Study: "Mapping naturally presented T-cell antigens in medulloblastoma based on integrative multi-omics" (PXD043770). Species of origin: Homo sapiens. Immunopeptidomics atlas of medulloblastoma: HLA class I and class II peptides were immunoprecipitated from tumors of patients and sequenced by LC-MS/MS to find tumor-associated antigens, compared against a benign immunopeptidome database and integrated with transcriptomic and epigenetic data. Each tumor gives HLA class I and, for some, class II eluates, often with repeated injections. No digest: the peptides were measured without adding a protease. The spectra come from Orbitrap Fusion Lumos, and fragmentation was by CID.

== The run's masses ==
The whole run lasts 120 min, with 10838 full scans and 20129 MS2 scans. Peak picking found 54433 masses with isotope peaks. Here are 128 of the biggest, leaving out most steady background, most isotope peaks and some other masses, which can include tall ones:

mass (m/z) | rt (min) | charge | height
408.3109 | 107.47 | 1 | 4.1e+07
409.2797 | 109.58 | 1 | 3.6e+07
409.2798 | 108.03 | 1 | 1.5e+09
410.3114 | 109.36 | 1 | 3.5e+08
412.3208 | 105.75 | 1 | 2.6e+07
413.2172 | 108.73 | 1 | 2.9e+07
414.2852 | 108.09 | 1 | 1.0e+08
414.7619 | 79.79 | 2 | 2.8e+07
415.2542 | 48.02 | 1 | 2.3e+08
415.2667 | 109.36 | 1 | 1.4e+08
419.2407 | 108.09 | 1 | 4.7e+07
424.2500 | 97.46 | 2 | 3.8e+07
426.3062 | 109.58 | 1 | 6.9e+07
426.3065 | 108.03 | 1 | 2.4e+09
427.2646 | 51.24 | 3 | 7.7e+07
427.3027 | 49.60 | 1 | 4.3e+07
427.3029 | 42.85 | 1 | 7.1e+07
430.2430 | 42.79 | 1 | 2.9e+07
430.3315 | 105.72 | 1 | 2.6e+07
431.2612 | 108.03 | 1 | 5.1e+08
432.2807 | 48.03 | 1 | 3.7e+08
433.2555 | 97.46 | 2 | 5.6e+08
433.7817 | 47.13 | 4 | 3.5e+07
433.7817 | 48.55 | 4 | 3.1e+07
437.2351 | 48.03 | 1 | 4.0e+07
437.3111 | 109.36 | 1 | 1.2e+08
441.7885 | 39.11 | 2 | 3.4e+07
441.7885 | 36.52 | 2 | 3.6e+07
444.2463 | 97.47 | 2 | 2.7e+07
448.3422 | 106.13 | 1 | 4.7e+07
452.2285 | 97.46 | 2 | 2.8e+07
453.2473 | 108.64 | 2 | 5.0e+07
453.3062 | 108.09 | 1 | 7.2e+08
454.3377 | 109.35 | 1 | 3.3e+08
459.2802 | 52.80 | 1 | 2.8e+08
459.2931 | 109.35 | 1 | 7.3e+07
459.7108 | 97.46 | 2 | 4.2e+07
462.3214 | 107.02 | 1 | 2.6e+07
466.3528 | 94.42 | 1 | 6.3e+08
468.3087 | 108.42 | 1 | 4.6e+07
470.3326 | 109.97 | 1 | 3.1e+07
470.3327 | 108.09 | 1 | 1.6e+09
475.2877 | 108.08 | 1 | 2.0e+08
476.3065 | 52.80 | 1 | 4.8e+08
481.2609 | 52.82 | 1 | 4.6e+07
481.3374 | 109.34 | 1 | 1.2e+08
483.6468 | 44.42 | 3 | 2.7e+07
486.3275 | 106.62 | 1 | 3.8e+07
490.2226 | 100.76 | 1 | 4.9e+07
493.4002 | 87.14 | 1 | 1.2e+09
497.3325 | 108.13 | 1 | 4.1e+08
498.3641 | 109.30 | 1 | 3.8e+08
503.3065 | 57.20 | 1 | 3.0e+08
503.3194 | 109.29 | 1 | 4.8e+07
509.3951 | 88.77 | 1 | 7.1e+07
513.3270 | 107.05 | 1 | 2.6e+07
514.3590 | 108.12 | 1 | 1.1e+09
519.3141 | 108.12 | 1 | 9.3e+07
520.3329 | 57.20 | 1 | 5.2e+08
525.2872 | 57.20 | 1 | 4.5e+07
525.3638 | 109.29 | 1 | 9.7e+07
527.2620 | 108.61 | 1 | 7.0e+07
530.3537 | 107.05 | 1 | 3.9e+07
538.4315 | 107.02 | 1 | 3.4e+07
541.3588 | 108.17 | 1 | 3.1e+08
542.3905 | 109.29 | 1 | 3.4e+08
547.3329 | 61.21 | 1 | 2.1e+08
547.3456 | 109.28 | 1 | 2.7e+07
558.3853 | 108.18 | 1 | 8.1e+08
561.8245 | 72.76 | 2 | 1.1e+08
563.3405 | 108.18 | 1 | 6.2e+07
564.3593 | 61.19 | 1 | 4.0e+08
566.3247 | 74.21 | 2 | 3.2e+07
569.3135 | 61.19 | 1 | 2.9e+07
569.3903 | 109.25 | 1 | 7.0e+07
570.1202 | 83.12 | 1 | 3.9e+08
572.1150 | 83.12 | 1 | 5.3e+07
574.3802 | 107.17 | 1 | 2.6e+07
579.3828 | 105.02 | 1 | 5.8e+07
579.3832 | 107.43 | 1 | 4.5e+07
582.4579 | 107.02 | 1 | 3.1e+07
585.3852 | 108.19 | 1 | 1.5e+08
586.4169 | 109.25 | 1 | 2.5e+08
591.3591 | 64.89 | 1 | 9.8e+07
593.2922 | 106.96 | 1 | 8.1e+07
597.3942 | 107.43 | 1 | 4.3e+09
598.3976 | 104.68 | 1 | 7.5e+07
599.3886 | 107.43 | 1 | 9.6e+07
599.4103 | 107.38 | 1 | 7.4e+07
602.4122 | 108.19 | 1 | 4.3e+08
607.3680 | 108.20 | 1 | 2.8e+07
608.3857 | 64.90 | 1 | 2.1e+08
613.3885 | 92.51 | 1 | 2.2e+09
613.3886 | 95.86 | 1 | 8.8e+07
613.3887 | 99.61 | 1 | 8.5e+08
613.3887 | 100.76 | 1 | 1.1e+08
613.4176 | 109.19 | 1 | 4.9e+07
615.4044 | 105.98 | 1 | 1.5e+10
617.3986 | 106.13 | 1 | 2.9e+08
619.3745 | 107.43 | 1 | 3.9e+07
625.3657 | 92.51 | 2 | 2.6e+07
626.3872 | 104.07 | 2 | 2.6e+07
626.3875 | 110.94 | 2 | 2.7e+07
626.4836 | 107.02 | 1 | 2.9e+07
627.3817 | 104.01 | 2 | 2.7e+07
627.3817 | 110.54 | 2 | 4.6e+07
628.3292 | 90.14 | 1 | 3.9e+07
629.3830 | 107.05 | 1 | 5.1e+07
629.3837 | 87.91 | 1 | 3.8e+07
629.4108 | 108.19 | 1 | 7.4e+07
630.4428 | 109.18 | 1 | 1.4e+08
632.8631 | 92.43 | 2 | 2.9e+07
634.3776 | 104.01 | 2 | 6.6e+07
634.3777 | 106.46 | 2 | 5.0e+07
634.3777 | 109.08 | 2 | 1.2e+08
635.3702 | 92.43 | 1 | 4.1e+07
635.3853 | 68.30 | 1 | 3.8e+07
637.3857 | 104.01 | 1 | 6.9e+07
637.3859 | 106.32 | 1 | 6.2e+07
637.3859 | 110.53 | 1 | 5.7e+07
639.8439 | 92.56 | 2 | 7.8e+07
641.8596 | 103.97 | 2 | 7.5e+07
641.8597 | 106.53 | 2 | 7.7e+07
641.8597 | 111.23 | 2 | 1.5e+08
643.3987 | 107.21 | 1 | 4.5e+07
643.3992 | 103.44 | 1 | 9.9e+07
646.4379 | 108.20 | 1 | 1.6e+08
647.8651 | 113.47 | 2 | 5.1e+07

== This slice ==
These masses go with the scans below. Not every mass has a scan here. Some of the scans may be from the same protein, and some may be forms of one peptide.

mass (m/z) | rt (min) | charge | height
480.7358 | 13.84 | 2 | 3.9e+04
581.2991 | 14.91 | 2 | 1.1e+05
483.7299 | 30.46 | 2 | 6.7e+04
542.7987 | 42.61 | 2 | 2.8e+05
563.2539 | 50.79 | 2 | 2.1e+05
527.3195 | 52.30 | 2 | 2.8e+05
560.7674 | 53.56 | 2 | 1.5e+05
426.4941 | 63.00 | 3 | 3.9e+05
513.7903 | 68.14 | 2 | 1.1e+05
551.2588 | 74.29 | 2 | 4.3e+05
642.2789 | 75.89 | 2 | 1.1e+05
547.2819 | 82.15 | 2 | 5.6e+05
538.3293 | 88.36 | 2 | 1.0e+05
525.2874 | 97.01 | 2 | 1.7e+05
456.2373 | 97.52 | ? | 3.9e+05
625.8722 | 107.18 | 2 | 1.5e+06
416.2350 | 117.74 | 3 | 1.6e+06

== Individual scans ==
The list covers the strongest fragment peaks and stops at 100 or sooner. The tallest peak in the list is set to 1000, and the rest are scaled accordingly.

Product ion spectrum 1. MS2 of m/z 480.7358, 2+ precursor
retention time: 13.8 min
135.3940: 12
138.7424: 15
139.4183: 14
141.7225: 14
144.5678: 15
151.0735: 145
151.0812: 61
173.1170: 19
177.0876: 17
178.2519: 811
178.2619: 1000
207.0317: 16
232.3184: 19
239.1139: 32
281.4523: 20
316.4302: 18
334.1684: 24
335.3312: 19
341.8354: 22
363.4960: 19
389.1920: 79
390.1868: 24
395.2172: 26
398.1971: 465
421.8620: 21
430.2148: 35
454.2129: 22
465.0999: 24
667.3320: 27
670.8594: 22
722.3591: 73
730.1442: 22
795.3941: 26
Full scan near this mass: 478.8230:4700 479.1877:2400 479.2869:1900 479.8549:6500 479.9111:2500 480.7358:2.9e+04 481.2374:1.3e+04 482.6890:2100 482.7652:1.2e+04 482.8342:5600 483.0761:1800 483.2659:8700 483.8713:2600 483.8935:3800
Proposed peptide: THRSGQGAF - 0.99
Fragment ions: y7 (722.36) | y8++ +H (430.21) | b2 +TH (239.11) | b3 +R (395.22) | b6 +SGQ (667.33) | b6++ (334.17) | b8 +GA (795.39) | b8++ (398.20) | b8-H2O++ (389.19)

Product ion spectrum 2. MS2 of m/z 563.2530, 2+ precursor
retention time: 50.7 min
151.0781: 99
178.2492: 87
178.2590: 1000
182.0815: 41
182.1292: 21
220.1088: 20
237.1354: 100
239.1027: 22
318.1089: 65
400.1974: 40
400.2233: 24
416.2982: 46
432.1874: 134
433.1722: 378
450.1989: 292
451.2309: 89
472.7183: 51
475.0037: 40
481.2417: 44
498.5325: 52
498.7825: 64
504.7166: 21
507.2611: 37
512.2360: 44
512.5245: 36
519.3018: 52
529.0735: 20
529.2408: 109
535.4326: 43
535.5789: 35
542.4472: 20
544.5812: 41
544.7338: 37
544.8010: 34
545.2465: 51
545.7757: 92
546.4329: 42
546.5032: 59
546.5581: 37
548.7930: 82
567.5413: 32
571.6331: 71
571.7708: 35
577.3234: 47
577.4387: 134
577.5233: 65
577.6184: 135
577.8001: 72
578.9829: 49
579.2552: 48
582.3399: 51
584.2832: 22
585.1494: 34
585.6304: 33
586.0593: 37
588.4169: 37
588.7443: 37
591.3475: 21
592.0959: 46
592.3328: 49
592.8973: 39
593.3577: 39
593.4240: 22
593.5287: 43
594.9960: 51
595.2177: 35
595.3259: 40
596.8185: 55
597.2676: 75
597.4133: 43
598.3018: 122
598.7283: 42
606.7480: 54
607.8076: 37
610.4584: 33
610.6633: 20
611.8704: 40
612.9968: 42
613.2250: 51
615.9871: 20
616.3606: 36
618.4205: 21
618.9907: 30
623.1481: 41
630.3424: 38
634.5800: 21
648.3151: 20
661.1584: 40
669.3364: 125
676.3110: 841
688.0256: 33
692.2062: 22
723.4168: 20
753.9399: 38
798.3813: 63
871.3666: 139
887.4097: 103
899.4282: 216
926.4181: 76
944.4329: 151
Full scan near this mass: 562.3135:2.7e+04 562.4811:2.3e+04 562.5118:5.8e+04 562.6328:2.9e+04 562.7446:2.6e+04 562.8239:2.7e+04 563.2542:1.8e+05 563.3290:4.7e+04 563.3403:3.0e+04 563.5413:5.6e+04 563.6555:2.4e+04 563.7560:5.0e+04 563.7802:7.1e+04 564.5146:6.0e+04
Proposed peptide: VHYEFPNGY - 0.99
Fragment ions: y1 +Y (182.08) | y2 +G (239.10) | y4 +PN (450.20) | y5 +F (597.27) | b2 +VH (237.14) | b3 +Y (400.20) | b4 +E (529.24) | b5 +F (676.31) | b7 +PN (887.41) | b8 +G (944.43) | b8++ (472.72) | y4-H2O (432.19) | y4-NH3 (433.17) | y7-H2O (871.37) | y8-H2O++ (504.72) | b8-H2O (926.42) | a5 (648.32)
Likely interfering peptide: QVTEAFREF [z=2] - y3 (451.23) | y4 (598.30) | y5 (669.34) | y6 (798.38) | y7 (899.43)

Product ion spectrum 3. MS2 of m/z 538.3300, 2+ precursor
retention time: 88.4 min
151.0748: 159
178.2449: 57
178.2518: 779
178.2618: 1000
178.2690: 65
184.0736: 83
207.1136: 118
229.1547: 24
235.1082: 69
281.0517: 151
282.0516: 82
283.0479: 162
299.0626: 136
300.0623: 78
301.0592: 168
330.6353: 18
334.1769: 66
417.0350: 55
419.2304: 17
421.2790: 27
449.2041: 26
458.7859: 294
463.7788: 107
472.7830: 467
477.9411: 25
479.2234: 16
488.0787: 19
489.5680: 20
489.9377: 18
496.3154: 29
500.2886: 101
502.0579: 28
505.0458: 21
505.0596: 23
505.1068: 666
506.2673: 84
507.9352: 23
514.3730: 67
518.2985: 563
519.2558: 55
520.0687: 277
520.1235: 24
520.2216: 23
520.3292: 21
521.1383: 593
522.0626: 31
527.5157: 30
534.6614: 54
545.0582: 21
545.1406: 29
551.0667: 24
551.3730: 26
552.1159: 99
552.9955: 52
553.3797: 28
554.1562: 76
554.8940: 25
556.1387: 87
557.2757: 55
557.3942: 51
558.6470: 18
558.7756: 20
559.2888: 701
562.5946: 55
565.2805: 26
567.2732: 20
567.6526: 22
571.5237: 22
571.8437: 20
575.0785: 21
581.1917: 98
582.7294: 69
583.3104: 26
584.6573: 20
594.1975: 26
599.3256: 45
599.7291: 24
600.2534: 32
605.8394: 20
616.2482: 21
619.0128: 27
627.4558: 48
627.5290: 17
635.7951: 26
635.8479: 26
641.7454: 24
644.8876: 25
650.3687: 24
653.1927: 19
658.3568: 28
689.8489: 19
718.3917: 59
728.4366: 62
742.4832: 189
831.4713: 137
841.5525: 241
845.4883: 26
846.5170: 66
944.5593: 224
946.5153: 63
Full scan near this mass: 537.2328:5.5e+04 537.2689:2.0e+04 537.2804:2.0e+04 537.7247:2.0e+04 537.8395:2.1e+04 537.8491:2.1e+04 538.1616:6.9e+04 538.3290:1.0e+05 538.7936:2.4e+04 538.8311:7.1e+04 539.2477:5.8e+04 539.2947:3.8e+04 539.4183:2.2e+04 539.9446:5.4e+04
Proposed peptide: SFVDLRLLL - 0.99
Fragment ions: y4 (514.37) | y5 +L (627.46) | y6 +D (742.48) | y7 +V (841.55) | y7++ (421.28) | b2 +SF (235.11) | b3 +V (334.18) | b4 +D (449.20) | b6 +LR (718.39) | b7 +L (831.47) | b8 +L (944.56) | b8++ (472.78) | b8-H2O++ (463.78) | a2 (207.11)
Likely interfering peptide: TVAFVPISGW [z=2] - b4 (419.23) | b5 (518.30) | y5 (559.29) | y6 (658.36) | b7 (728.44)

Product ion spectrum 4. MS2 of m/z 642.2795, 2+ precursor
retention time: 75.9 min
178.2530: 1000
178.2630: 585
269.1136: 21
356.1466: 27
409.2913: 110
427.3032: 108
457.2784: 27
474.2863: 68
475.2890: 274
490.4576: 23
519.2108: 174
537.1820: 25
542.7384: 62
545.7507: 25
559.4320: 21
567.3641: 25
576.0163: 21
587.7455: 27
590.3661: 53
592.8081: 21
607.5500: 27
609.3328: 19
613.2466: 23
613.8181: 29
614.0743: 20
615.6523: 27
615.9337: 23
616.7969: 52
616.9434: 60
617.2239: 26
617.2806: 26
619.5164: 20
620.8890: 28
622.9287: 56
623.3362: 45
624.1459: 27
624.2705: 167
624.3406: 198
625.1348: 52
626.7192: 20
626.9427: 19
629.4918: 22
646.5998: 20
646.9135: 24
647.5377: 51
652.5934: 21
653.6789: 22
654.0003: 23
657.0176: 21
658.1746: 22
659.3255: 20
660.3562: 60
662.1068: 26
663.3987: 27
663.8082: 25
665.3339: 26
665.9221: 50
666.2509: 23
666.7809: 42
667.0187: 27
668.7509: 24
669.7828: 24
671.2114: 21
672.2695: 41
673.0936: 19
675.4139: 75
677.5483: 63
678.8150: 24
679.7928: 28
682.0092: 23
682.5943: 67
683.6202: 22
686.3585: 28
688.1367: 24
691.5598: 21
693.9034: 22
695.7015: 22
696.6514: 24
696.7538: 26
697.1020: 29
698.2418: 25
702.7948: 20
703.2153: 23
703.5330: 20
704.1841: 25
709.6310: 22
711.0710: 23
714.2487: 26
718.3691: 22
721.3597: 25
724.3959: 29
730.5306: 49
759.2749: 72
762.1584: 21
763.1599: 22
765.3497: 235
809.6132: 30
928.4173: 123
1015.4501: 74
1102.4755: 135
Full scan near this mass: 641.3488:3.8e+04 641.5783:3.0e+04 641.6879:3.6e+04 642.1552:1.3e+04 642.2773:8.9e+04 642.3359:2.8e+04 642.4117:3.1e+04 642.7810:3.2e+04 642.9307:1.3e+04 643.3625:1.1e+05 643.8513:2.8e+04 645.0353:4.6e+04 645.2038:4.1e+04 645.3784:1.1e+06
Proposed peptide: M(+15.99)LIDFEYSSY - 0.90
Fragment ions: y2 +SY (269.11) | y3 +S (356.15) | y4 +Y (519.21) | b6 (765.35) | b7 +Y (928.42) | b8 +S (1015.45) | b9 +S (1102.48)

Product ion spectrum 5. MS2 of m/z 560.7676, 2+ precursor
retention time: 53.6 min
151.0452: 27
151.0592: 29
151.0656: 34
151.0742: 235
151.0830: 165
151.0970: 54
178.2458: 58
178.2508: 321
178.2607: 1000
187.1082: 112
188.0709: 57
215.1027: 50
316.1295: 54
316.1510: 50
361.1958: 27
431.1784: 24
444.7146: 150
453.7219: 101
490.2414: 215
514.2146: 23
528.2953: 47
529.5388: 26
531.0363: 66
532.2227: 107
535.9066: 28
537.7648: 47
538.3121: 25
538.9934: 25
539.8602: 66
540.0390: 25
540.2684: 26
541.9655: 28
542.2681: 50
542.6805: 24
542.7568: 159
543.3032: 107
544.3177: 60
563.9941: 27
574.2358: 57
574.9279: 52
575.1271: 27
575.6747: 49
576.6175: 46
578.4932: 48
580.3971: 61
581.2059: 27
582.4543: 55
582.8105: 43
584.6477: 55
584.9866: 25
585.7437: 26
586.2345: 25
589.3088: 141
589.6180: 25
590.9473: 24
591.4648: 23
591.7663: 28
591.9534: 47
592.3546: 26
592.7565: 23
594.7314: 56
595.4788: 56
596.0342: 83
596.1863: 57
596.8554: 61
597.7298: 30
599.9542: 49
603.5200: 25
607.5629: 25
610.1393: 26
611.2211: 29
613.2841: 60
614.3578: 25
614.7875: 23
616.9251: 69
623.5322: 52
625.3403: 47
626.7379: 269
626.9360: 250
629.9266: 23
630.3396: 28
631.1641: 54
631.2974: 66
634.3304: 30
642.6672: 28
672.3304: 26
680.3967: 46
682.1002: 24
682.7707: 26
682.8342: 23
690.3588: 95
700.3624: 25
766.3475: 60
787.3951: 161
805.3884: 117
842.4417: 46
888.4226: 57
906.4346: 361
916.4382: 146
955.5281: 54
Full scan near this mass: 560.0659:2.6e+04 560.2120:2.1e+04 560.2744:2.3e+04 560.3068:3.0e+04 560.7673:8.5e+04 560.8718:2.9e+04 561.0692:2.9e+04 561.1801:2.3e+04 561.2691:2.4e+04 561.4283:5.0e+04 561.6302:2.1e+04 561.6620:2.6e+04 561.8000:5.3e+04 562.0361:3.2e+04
Proposed peptide: DVTDTVREW - 0.99
Fragment ions: y3 +REW (490.24) | y4 +V (589.31) | y5 +T (690.36) | y6 +D (805.39) | y7 +T (906.43) | y7++ (453.72) | b2 +DV (215.10) | b3 +T (316.15) | b4 +D (431.18) | b5 +T (532.22) | b6 +V (631.30) | b7 +R (787.40) | b8 +E (916.44) | y2-H2O (316.13) | y7-H2O (888.42) | y7-H2O++ (444.71) | b5-H2O (514.21) | b6-H2O (613.28) | a2 (187.11)

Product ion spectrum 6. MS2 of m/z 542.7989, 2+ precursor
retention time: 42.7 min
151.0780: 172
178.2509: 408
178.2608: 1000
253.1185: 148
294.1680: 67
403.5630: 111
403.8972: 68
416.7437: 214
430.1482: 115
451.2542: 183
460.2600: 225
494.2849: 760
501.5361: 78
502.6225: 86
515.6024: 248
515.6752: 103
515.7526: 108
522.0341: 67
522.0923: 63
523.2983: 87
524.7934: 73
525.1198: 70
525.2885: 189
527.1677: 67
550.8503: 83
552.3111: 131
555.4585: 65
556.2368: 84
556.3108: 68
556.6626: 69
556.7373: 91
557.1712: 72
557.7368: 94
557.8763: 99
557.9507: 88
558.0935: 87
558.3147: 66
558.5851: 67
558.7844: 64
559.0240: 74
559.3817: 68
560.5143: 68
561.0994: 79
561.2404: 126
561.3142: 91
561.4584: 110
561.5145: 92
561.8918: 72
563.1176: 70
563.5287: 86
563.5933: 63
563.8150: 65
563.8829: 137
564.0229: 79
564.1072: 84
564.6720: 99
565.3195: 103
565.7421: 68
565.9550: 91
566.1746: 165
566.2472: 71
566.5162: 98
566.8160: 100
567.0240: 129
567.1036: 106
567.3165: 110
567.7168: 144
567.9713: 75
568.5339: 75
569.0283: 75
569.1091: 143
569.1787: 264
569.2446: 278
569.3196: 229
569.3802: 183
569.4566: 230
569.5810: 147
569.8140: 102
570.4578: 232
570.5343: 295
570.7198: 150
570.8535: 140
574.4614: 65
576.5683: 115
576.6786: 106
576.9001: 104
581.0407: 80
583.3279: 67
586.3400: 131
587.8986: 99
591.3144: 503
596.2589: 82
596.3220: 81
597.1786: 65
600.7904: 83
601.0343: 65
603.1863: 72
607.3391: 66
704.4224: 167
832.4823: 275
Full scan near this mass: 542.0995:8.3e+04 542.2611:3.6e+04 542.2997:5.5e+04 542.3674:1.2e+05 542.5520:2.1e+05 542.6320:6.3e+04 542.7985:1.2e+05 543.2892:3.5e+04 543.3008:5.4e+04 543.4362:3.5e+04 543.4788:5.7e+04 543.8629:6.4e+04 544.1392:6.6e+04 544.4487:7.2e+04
Proposed peptide: RHSLPLQSF - 0.99
Fragment ions: y2 +SF (253.12) | y5 +PLQ (591.31) | b2 +RH (294.17) | b4 +SL (494.28) | b6 +PL (704.42) | b7 +Q (832.48) | b7++ (416.74) | b8++ +S (460.26) | b8-H2O++ (451.25)

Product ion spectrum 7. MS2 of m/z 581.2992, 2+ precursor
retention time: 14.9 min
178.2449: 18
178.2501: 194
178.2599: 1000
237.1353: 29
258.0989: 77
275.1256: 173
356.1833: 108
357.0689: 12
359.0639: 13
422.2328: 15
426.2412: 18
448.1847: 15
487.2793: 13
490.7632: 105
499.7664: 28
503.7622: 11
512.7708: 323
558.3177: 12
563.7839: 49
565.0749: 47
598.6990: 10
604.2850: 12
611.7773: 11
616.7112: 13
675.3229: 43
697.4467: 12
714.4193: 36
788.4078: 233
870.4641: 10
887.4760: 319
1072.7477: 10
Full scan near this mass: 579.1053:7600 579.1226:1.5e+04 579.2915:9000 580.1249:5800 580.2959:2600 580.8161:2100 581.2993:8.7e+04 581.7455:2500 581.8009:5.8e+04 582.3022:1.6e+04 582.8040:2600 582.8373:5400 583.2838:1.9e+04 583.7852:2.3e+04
Proposed peptide: HHVIARHEY - 0.99
Fragment ions: y3 +HEY (448.18) | y4 +R (604.29) | y5 +A (675.32) | y6 +I (788.41) | y7 +V (887.48) | y8++ +H (512.77) | b2 +HH (275.13) | b4 +VI (487.28) | b5 +A (558.32) | b6 +R (714.42) | b7++ +H (426.24) | b8++ +E (490.76) | y8-H2O++ (503.76) | b3-H2O (356.18) | internal HV (237.14)

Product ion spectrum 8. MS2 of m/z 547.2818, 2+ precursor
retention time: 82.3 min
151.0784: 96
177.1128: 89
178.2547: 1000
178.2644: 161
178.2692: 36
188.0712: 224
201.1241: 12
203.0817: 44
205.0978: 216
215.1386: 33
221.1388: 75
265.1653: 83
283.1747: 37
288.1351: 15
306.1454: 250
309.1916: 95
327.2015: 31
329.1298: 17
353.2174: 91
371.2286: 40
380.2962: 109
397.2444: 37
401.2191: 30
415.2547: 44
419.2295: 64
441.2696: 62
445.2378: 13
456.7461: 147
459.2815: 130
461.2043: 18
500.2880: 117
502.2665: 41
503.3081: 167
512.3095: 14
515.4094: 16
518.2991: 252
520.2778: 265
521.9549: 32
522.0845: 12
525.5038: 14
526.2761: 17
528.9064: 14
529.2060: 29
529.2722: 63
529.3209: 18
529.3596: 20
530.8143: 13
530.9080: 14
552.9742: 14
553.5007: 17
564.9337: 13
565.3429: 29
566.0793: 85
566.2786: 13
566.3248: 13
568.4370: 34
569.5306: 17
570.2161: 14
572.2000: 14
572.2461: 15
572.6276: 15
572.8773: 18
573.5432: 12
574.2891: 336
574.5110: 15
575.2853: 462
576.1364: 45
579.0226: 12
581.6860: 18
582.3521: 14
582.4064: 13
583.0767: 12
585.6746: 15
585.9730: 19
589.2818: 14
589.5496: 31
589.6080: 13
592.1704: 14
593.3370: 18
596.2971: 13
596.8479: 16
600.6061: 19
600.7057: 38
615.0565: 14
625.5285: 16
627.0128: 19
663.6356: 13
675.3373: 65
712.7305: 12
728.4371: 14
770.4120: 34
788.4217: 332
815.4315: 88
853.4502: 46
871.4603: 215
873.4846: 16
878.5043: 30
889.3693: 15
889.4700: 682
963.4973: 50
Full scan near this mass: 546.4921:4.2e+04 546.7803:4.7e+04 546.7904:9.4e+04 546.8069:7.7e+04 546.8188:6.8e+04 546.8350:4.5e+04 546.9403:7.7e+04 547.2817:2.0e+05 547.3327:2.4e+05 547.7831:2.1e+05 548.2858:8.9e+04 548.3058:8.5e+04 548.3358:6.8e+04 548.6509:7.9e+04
Proposed peptide: YPAEITLTW - 0.98
Fragment ions: y1 +W (205.10) | y2 +T (306.15) | y3 +L (419.23) | y4 +T (520.28) | b4 (461.20) | b5 +I (574.29) | b6 +T (675.34) | b7 +L (788.42) | b8 +T (889.47) | y2-H2O (288.14) | y3-H2O (401.22) | y4-H2O (502.27) | y7-H2O (815.43) | b7-H2O (770.41) | b8-H2O (871.46)

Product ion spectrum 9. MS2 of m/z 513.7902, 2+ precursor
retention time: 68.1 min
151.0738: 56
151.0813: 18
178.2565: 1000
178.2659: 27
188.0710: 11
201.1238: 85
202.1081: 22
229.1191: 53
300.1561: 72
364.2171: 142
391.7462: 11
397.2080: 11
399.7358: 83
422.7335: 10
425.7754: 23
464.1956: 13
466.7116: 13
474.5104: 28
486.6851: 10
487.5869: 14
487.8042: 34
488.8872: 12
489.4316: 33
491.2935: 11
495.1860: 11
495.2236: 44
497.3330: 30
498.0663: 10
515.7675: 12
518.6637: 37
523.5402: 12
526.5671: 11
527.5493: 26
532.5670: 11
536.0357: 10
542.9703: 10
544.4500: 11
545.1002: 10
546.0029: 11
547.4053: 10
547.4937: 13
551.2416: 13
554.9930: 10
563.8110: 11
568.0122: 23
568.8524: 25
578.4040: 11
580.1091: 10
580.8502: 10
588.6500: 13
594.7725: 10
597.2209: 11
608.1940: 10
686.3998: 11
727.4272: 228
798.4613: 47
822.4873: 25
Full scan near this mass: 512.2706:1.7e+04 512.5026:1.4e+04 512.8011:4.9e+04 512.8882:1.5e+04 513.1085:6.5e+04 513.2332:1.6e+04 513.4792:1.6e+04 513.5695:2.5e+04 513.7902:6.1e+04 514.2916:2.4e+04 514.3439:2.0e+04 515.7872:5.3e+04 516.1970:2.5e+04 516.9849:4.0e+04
Proposed peptide: DIAPGLRVW - 0.99
Fragment ions: y6 (727.43) | y6++ (364.22) | y7 +A (798.46) | y7++ (399.74) | b2 +DI (229.12) | b3 +A (300.16) | b4 +P (397.21) | b8 (822.49) | a2 (201.12)

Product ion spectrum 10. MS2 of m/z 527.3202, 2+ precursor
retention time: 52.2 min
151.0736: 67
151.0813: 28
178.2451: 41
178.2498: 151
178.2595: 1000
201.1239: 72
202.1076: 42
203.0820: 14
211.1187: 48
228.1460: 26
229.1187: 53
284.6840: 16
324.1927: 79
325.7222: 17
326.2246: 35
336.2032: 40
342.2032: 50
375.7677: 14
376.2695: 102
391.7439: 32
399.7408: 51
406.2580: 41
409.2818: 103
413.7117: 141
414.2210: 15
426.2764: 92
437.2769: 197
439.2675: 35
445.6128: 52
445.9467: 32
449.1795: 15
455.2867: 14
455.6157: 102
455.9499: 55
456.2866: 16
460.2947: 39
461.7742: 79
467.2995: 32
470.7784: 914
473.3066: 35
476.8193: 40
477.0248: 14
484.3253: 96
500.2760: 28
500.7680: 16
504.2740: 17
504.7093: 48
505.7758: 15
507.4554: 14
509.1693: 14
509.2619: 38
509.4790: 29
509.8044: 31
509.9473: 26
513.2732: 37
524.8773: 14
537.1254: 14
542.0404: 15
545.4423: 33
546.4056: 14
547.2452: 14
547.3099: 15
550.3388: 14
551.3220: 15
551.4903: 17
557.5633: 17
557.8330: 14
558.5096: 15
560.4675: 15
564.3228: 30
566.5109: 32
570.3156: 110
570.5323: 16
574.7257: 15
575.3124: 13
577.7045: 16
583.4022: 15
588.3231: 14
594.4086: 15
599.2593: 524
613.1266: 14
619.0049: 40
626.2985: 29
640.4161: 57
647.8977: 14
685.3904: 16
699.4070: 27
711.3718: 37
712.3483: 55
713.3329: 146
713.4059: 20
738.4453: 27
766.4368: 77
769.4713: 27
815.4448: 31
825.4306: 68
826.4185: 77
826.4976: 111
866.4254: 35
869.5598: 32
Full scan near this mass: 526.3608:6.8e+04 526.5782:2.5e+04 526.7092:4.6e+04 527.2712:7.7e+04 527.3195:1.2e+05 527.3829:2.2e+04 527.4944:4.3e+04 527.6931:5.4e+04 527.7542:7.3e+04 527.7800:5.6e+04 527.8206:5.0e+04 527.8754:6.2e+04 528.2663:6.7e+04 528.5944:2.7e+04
Proposed peptide: ARWGVPVRL - 0.90
Fragment ions: y4 (484.33) | y6 +GV (640.42) | y7 +W (826.50) | b2 +AR (228.15) | b3 +W (414.22) | b5 +GV (570.32) | b7 +PV (766.44) | b8++ +R (461.77) | y4-NH3 (467.30) | b2-NH3 (211.12) | a7 (738.45)

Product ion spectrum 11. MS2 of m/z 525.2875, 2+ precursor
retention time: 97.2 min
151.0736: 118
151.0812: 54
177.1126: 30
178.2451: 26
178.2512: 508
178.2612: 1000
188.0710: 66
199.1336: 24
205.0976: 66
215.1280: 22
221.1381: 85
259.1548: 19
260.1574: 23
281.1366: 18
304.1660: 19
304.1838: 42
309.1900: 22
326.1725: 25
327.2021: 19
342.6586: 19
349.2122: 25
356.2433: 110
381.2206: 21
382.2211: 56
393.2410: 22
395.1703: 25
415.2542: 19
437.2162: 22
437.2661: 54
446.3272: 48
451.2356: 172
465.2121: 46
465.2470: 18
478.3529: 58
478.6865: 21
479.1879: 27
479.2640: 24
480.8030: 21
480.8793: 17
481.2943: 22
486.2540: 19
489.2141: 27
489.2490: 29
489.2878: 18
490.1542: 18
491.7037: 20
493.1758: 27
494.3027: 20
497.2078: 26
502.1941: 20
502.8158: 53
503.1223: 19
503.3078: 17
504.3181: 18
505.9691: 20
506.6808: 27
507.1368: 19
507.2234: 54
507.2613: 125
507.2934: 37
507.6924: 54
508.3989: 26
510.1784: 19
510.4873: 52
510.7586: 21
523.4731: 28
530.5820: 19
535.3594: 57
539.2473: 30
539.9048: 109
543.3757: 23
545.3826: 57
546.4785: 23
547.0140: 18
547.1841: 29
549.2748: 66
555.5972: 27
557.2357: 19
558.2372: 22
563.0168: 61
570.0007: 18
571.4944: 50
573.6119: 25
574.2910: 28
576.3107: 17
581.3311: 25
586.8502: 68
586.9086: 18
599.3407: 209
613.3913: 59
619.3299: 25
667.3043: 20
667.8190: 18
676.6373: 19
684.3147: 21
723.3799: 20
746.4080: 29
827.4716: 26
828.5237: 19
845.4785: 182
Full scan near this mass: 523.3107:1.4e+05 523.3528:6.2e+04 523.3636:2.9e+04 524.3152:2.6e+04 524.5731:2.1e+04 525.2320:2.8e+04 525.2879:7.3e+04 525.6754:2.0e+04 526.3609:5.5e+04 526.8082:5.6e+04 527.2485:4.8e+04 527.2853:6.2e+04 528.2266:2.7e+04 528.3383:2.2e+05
Proposed peptide: AVIDSIFVW - 0.90
Fragment ions: y1 +W (205.10) | y2 +V (304.17) | y3 +F (451.24) | b5 (486.25) | b6 +I (599.34) | b7 +F (746.41) | b8 +V (845.48) | b6-H2O (581.33) | b8-H2O (827.47)

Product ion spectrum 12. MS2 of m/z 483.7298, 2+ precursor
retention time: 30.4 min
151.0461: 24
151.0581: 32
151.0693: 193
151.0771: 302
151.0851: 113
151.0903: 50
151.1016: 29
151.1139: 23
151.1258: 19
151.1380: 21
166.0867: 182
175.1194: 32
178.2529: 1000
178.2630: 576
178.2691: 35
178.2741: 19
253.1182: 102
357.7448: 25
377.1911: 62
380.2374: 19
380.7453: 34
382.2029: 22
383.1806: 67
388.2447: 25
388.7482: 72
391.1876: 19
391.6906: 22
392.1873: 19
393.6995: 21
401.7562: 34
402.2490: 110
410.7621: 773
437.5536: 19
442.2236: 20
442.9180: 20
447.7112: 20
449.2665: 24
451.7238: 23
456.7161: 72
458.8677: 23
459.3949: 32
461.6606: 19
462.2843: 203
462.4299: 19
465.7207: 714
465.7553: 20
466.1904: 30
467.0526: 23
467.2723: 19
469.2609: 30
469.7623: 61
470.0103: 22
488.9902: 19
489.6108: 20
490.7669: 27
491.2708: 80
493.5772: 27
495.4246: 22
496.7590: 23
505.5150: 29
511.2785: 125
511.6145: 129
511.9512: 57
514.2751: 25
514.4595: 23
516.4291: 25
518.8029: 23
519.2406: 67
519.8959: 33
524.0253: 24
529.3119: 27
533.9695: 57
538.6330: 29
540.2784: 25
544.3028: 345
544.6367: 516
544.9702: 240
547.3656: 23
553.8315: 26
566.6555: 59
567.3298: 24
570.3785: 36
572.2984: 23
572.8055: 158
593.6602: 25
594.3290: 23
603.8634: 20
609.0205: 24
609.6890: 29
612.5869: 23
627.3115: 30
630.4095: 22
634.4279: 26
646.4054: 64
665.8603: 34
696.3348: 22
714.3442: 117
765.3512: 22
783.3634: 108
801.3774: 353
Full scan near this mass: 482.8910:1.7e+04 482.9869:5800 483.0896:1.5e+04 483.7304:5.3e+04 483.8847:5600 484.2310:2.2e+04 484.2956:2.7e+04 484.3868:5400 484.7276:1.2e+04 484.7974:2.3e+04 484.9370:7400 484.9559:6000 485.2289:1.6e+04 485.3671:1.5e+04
Proposed peptide: SHLTTSSSF - 0.90
Fragment ions: y1 +F (166.09) | y2 +S (253.12) | b5 (540.28) | b6 +S (627.31) | b7 +S (714.34) | b8 +S (801.38) | b7-H2O (696.33) | b8-H2O (783.36) | b8-H2O++ (392.19)

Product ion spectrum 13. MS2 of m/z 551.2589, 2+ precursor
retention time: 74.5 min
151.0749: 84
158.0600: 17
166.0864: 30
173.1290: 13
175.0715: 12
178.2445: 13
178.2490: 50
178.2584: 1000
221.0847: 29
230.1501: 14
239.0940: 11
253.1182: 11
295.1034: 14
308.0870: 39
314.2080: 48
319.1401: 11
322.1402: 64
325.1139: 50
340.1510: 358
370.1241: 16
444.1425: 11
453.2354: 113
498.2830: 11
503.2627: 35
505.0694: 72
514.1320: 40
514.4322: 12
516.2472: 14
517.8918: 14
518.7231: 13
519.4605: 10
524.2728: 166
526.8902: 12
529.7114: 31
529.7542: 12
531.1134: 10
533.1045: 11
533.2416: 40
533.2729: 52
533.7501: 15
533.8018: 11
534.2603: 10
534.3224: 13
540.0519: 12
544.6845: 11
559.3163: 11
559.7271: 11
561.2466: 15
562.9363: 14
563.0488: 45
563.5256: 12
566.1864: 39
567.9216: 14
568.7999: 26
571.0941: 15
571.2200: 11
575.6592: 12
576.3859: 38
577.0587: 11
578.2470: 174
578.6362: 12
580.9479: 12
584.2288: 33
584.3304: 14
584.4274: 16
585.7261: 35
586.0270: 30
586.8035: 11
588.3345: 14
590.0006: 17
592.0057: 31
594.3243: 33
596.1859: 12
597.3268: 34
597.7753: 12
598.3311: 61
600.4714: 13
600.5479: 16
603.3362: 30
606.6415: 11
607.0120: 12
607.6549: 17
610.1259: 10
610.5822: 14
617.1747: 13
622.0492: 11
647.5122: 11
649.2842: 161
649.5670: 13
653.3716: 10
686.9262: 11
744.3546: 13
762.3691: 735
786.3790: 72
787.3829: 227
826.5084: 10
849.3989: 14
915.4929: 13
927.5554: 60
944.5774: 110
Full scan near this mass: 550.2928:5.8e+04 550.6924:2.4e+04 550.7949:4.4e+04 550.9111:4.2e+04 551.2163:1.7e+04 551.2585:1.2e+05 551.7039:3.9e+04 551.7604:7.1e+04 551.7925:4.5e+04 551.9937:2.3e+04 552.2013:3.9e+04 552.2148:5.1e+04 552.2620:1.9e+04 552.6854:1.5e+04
Proposed peptide: GIYDEAISSF - 0.99
Fragment ions: y1 +F (166.09) | y2 +S (253.12) | y3 +S (340.15) | y4 +I (453.24) | y5 +A (524.27) | b5 (578.25) | b6 +A (649.28) | b7 +I (762.37) | b8 +S (849.40) | y3-H2O (322.14) | b7-H2O (744.35)

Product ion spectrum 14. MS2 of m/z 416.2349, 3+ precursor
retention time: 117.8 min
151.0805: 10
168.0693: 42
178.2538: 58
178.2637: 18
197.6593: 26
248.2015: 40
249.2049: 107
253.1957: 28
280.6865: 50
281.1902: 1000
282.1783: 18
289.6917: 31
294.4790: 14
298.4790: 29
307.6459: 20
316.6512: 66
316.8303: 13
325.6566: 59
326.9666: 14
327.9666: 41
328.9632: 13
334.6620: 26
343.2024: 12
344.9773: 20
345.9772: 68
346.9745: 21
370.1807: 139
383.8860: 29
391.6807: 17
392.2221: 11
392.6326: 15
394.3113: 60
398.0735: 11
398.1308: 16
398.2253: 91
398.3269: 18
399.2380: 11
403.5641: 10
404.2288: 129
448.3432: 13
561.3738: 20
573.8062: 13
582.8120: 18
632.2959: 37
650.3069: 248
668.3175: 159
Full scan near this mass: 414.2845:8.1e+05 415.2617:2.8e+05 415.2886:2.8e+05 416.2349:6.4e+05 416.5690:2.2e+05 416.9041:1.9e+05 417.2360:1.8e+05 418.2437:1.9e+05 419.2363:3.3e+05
Proposed peptide: unknown

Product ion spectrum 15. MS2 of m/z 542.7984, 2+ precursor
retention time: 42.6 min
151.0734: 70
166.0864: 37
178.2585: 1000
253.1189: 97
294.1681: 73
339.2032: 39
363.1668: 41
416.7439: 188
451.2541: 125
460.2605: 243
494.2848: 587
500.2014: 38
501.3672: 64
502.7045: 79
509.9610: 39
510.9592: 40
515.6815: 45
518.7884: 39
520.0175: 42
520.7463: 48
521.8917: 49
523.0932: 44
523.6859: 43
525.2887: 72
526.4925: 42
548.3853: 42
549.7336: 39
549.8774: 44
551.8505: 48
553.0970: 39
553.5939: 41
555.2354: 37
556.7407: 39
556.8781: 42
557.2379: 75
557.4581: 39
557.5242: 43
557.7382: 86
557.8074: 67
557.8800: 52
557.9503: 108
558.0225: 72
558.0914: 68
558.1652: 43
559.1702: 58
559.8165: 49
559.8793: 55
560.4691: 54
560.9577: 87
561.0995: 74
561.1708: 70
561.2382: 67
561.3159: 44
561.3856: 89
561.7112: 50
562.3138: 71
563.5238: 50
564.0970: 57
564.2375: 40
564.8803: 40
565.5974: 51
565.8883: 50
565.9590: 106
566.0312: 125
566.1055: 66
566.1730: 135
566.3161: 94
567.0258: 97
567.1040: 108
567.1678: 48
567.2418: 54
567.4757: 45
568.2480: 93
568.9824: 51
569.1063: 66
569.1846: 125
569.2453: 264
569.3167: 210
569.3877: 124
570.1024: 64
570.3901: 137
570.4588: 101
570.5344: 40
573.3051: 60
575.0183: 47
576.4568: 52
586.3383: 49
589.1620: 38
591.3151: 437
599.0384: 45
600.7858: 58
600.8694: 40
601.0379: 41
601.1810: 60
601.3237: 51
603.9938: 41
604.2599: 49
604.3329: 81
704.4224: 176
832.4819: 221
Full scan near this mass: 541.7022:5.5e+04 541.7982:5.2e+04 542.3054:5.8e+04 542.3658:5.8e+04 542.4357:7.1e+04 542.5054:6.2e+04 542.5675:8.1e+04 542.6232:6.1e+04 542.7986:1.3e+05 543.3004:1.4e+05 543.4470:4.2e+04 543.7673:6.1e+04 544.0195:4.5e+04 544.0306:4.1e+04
Same precursor as scan 6 and at about the same time. The peaks in common include that scan's b2, b4, b6, b7, b7++, b8++, y2 and y5.
Proposed peptide: RHSLPLQSF - 0.99
Fragment ions: y1 +F (166.09) | y2 +S (253.12) | y5 +PLQ (591.32) | b2 +RH (294.17) | b4 +SL (494.28) | b6 +PL (704.42) | b7 +Q (832.48) | b7++ (416.74) | b8++ +S (460.26) | y3-H2O (363.17) | y5-H2O (573.31) | b8-H2O++ (451.25) | internal PLQ (339.20)

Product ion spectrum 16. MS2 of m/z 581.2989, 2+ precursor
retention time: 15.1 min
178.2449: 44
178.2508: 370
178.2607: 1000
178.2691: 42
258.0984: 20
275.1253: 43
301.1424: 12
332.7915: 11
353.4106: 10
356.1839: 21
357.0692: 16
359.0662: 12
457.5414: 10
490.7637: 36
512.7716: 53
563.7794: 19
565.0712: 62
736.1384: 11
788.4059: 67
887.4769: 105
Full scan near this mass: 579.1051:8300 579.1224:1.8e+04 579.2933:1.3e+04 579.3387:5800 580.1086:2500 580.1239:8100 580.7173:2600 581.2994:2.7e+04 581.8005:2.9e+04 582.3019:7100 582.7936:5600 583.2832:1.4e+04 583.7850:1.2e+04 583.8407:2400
The same precursor as scan 7 and at about the same time. Shared peaks include that scan's b2, b8++, y6, y7 and y8++.
Proposed peptide: HHVIARHEY - 0.99
Fragment ions: y6 (788.41) | y7 +V (887.48) | y8++ +H (512.77) | b2 +HH (275.13) | b8++ (490.76) | b3-H2O (356.18)

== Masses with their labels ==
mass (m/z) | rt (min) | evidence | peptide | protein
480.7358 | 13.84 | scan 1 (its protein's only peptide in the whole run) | THRSGQGAF | RPL4 (rests on one peptide)
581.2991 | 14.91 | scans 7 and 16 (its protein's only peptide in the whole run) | HHVIARHEY | CHURC1 (rests on one peptide)
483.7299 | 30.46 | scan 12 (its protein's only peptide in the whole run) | SHLTTSSSF | ATP11B (rests on one peptide)
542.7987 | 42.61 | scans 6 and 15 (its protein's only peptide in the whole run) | RHSLPLQSF | PLEKHG2 (rests on one peptide)
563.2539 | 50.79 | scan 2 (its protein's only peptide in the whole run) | VHYEFPNGY | ACTL6A (rests on one peptide)
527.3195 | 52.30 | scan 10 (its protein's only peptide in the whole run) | ARWGVPVRL | NYNRIN (rests on one peptide)
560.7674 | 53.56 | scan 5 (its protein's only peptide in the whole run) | DVTDTVREW | TGFB3 (rests on one peptide)
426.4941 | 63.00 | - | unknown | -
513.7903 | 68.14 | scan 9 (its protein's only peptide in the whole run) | DIAPGLRVW | BAZ2B (rests on one peptide)
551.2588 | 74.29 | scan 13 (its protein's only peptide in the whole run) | GIYDEAISSF | TUBE1 (rests on one peptide)
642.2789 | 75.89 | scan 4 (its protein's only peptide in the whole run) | M(+15.99)LIDFEYSSY | CHKA (rests on one peptide)
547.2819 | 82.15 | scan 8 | YPAEITLTW | HLA-E (or a close relative)
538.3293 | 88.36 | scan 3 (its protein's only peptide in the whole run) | SFVDLRLLL | COL1A1 (rests on one peptide)
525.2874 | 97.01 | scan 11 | AVIDSIFVW | TMEM87B
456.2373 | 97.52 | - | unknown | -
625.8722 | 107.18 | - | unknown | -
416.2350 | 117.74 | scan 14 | unknown | -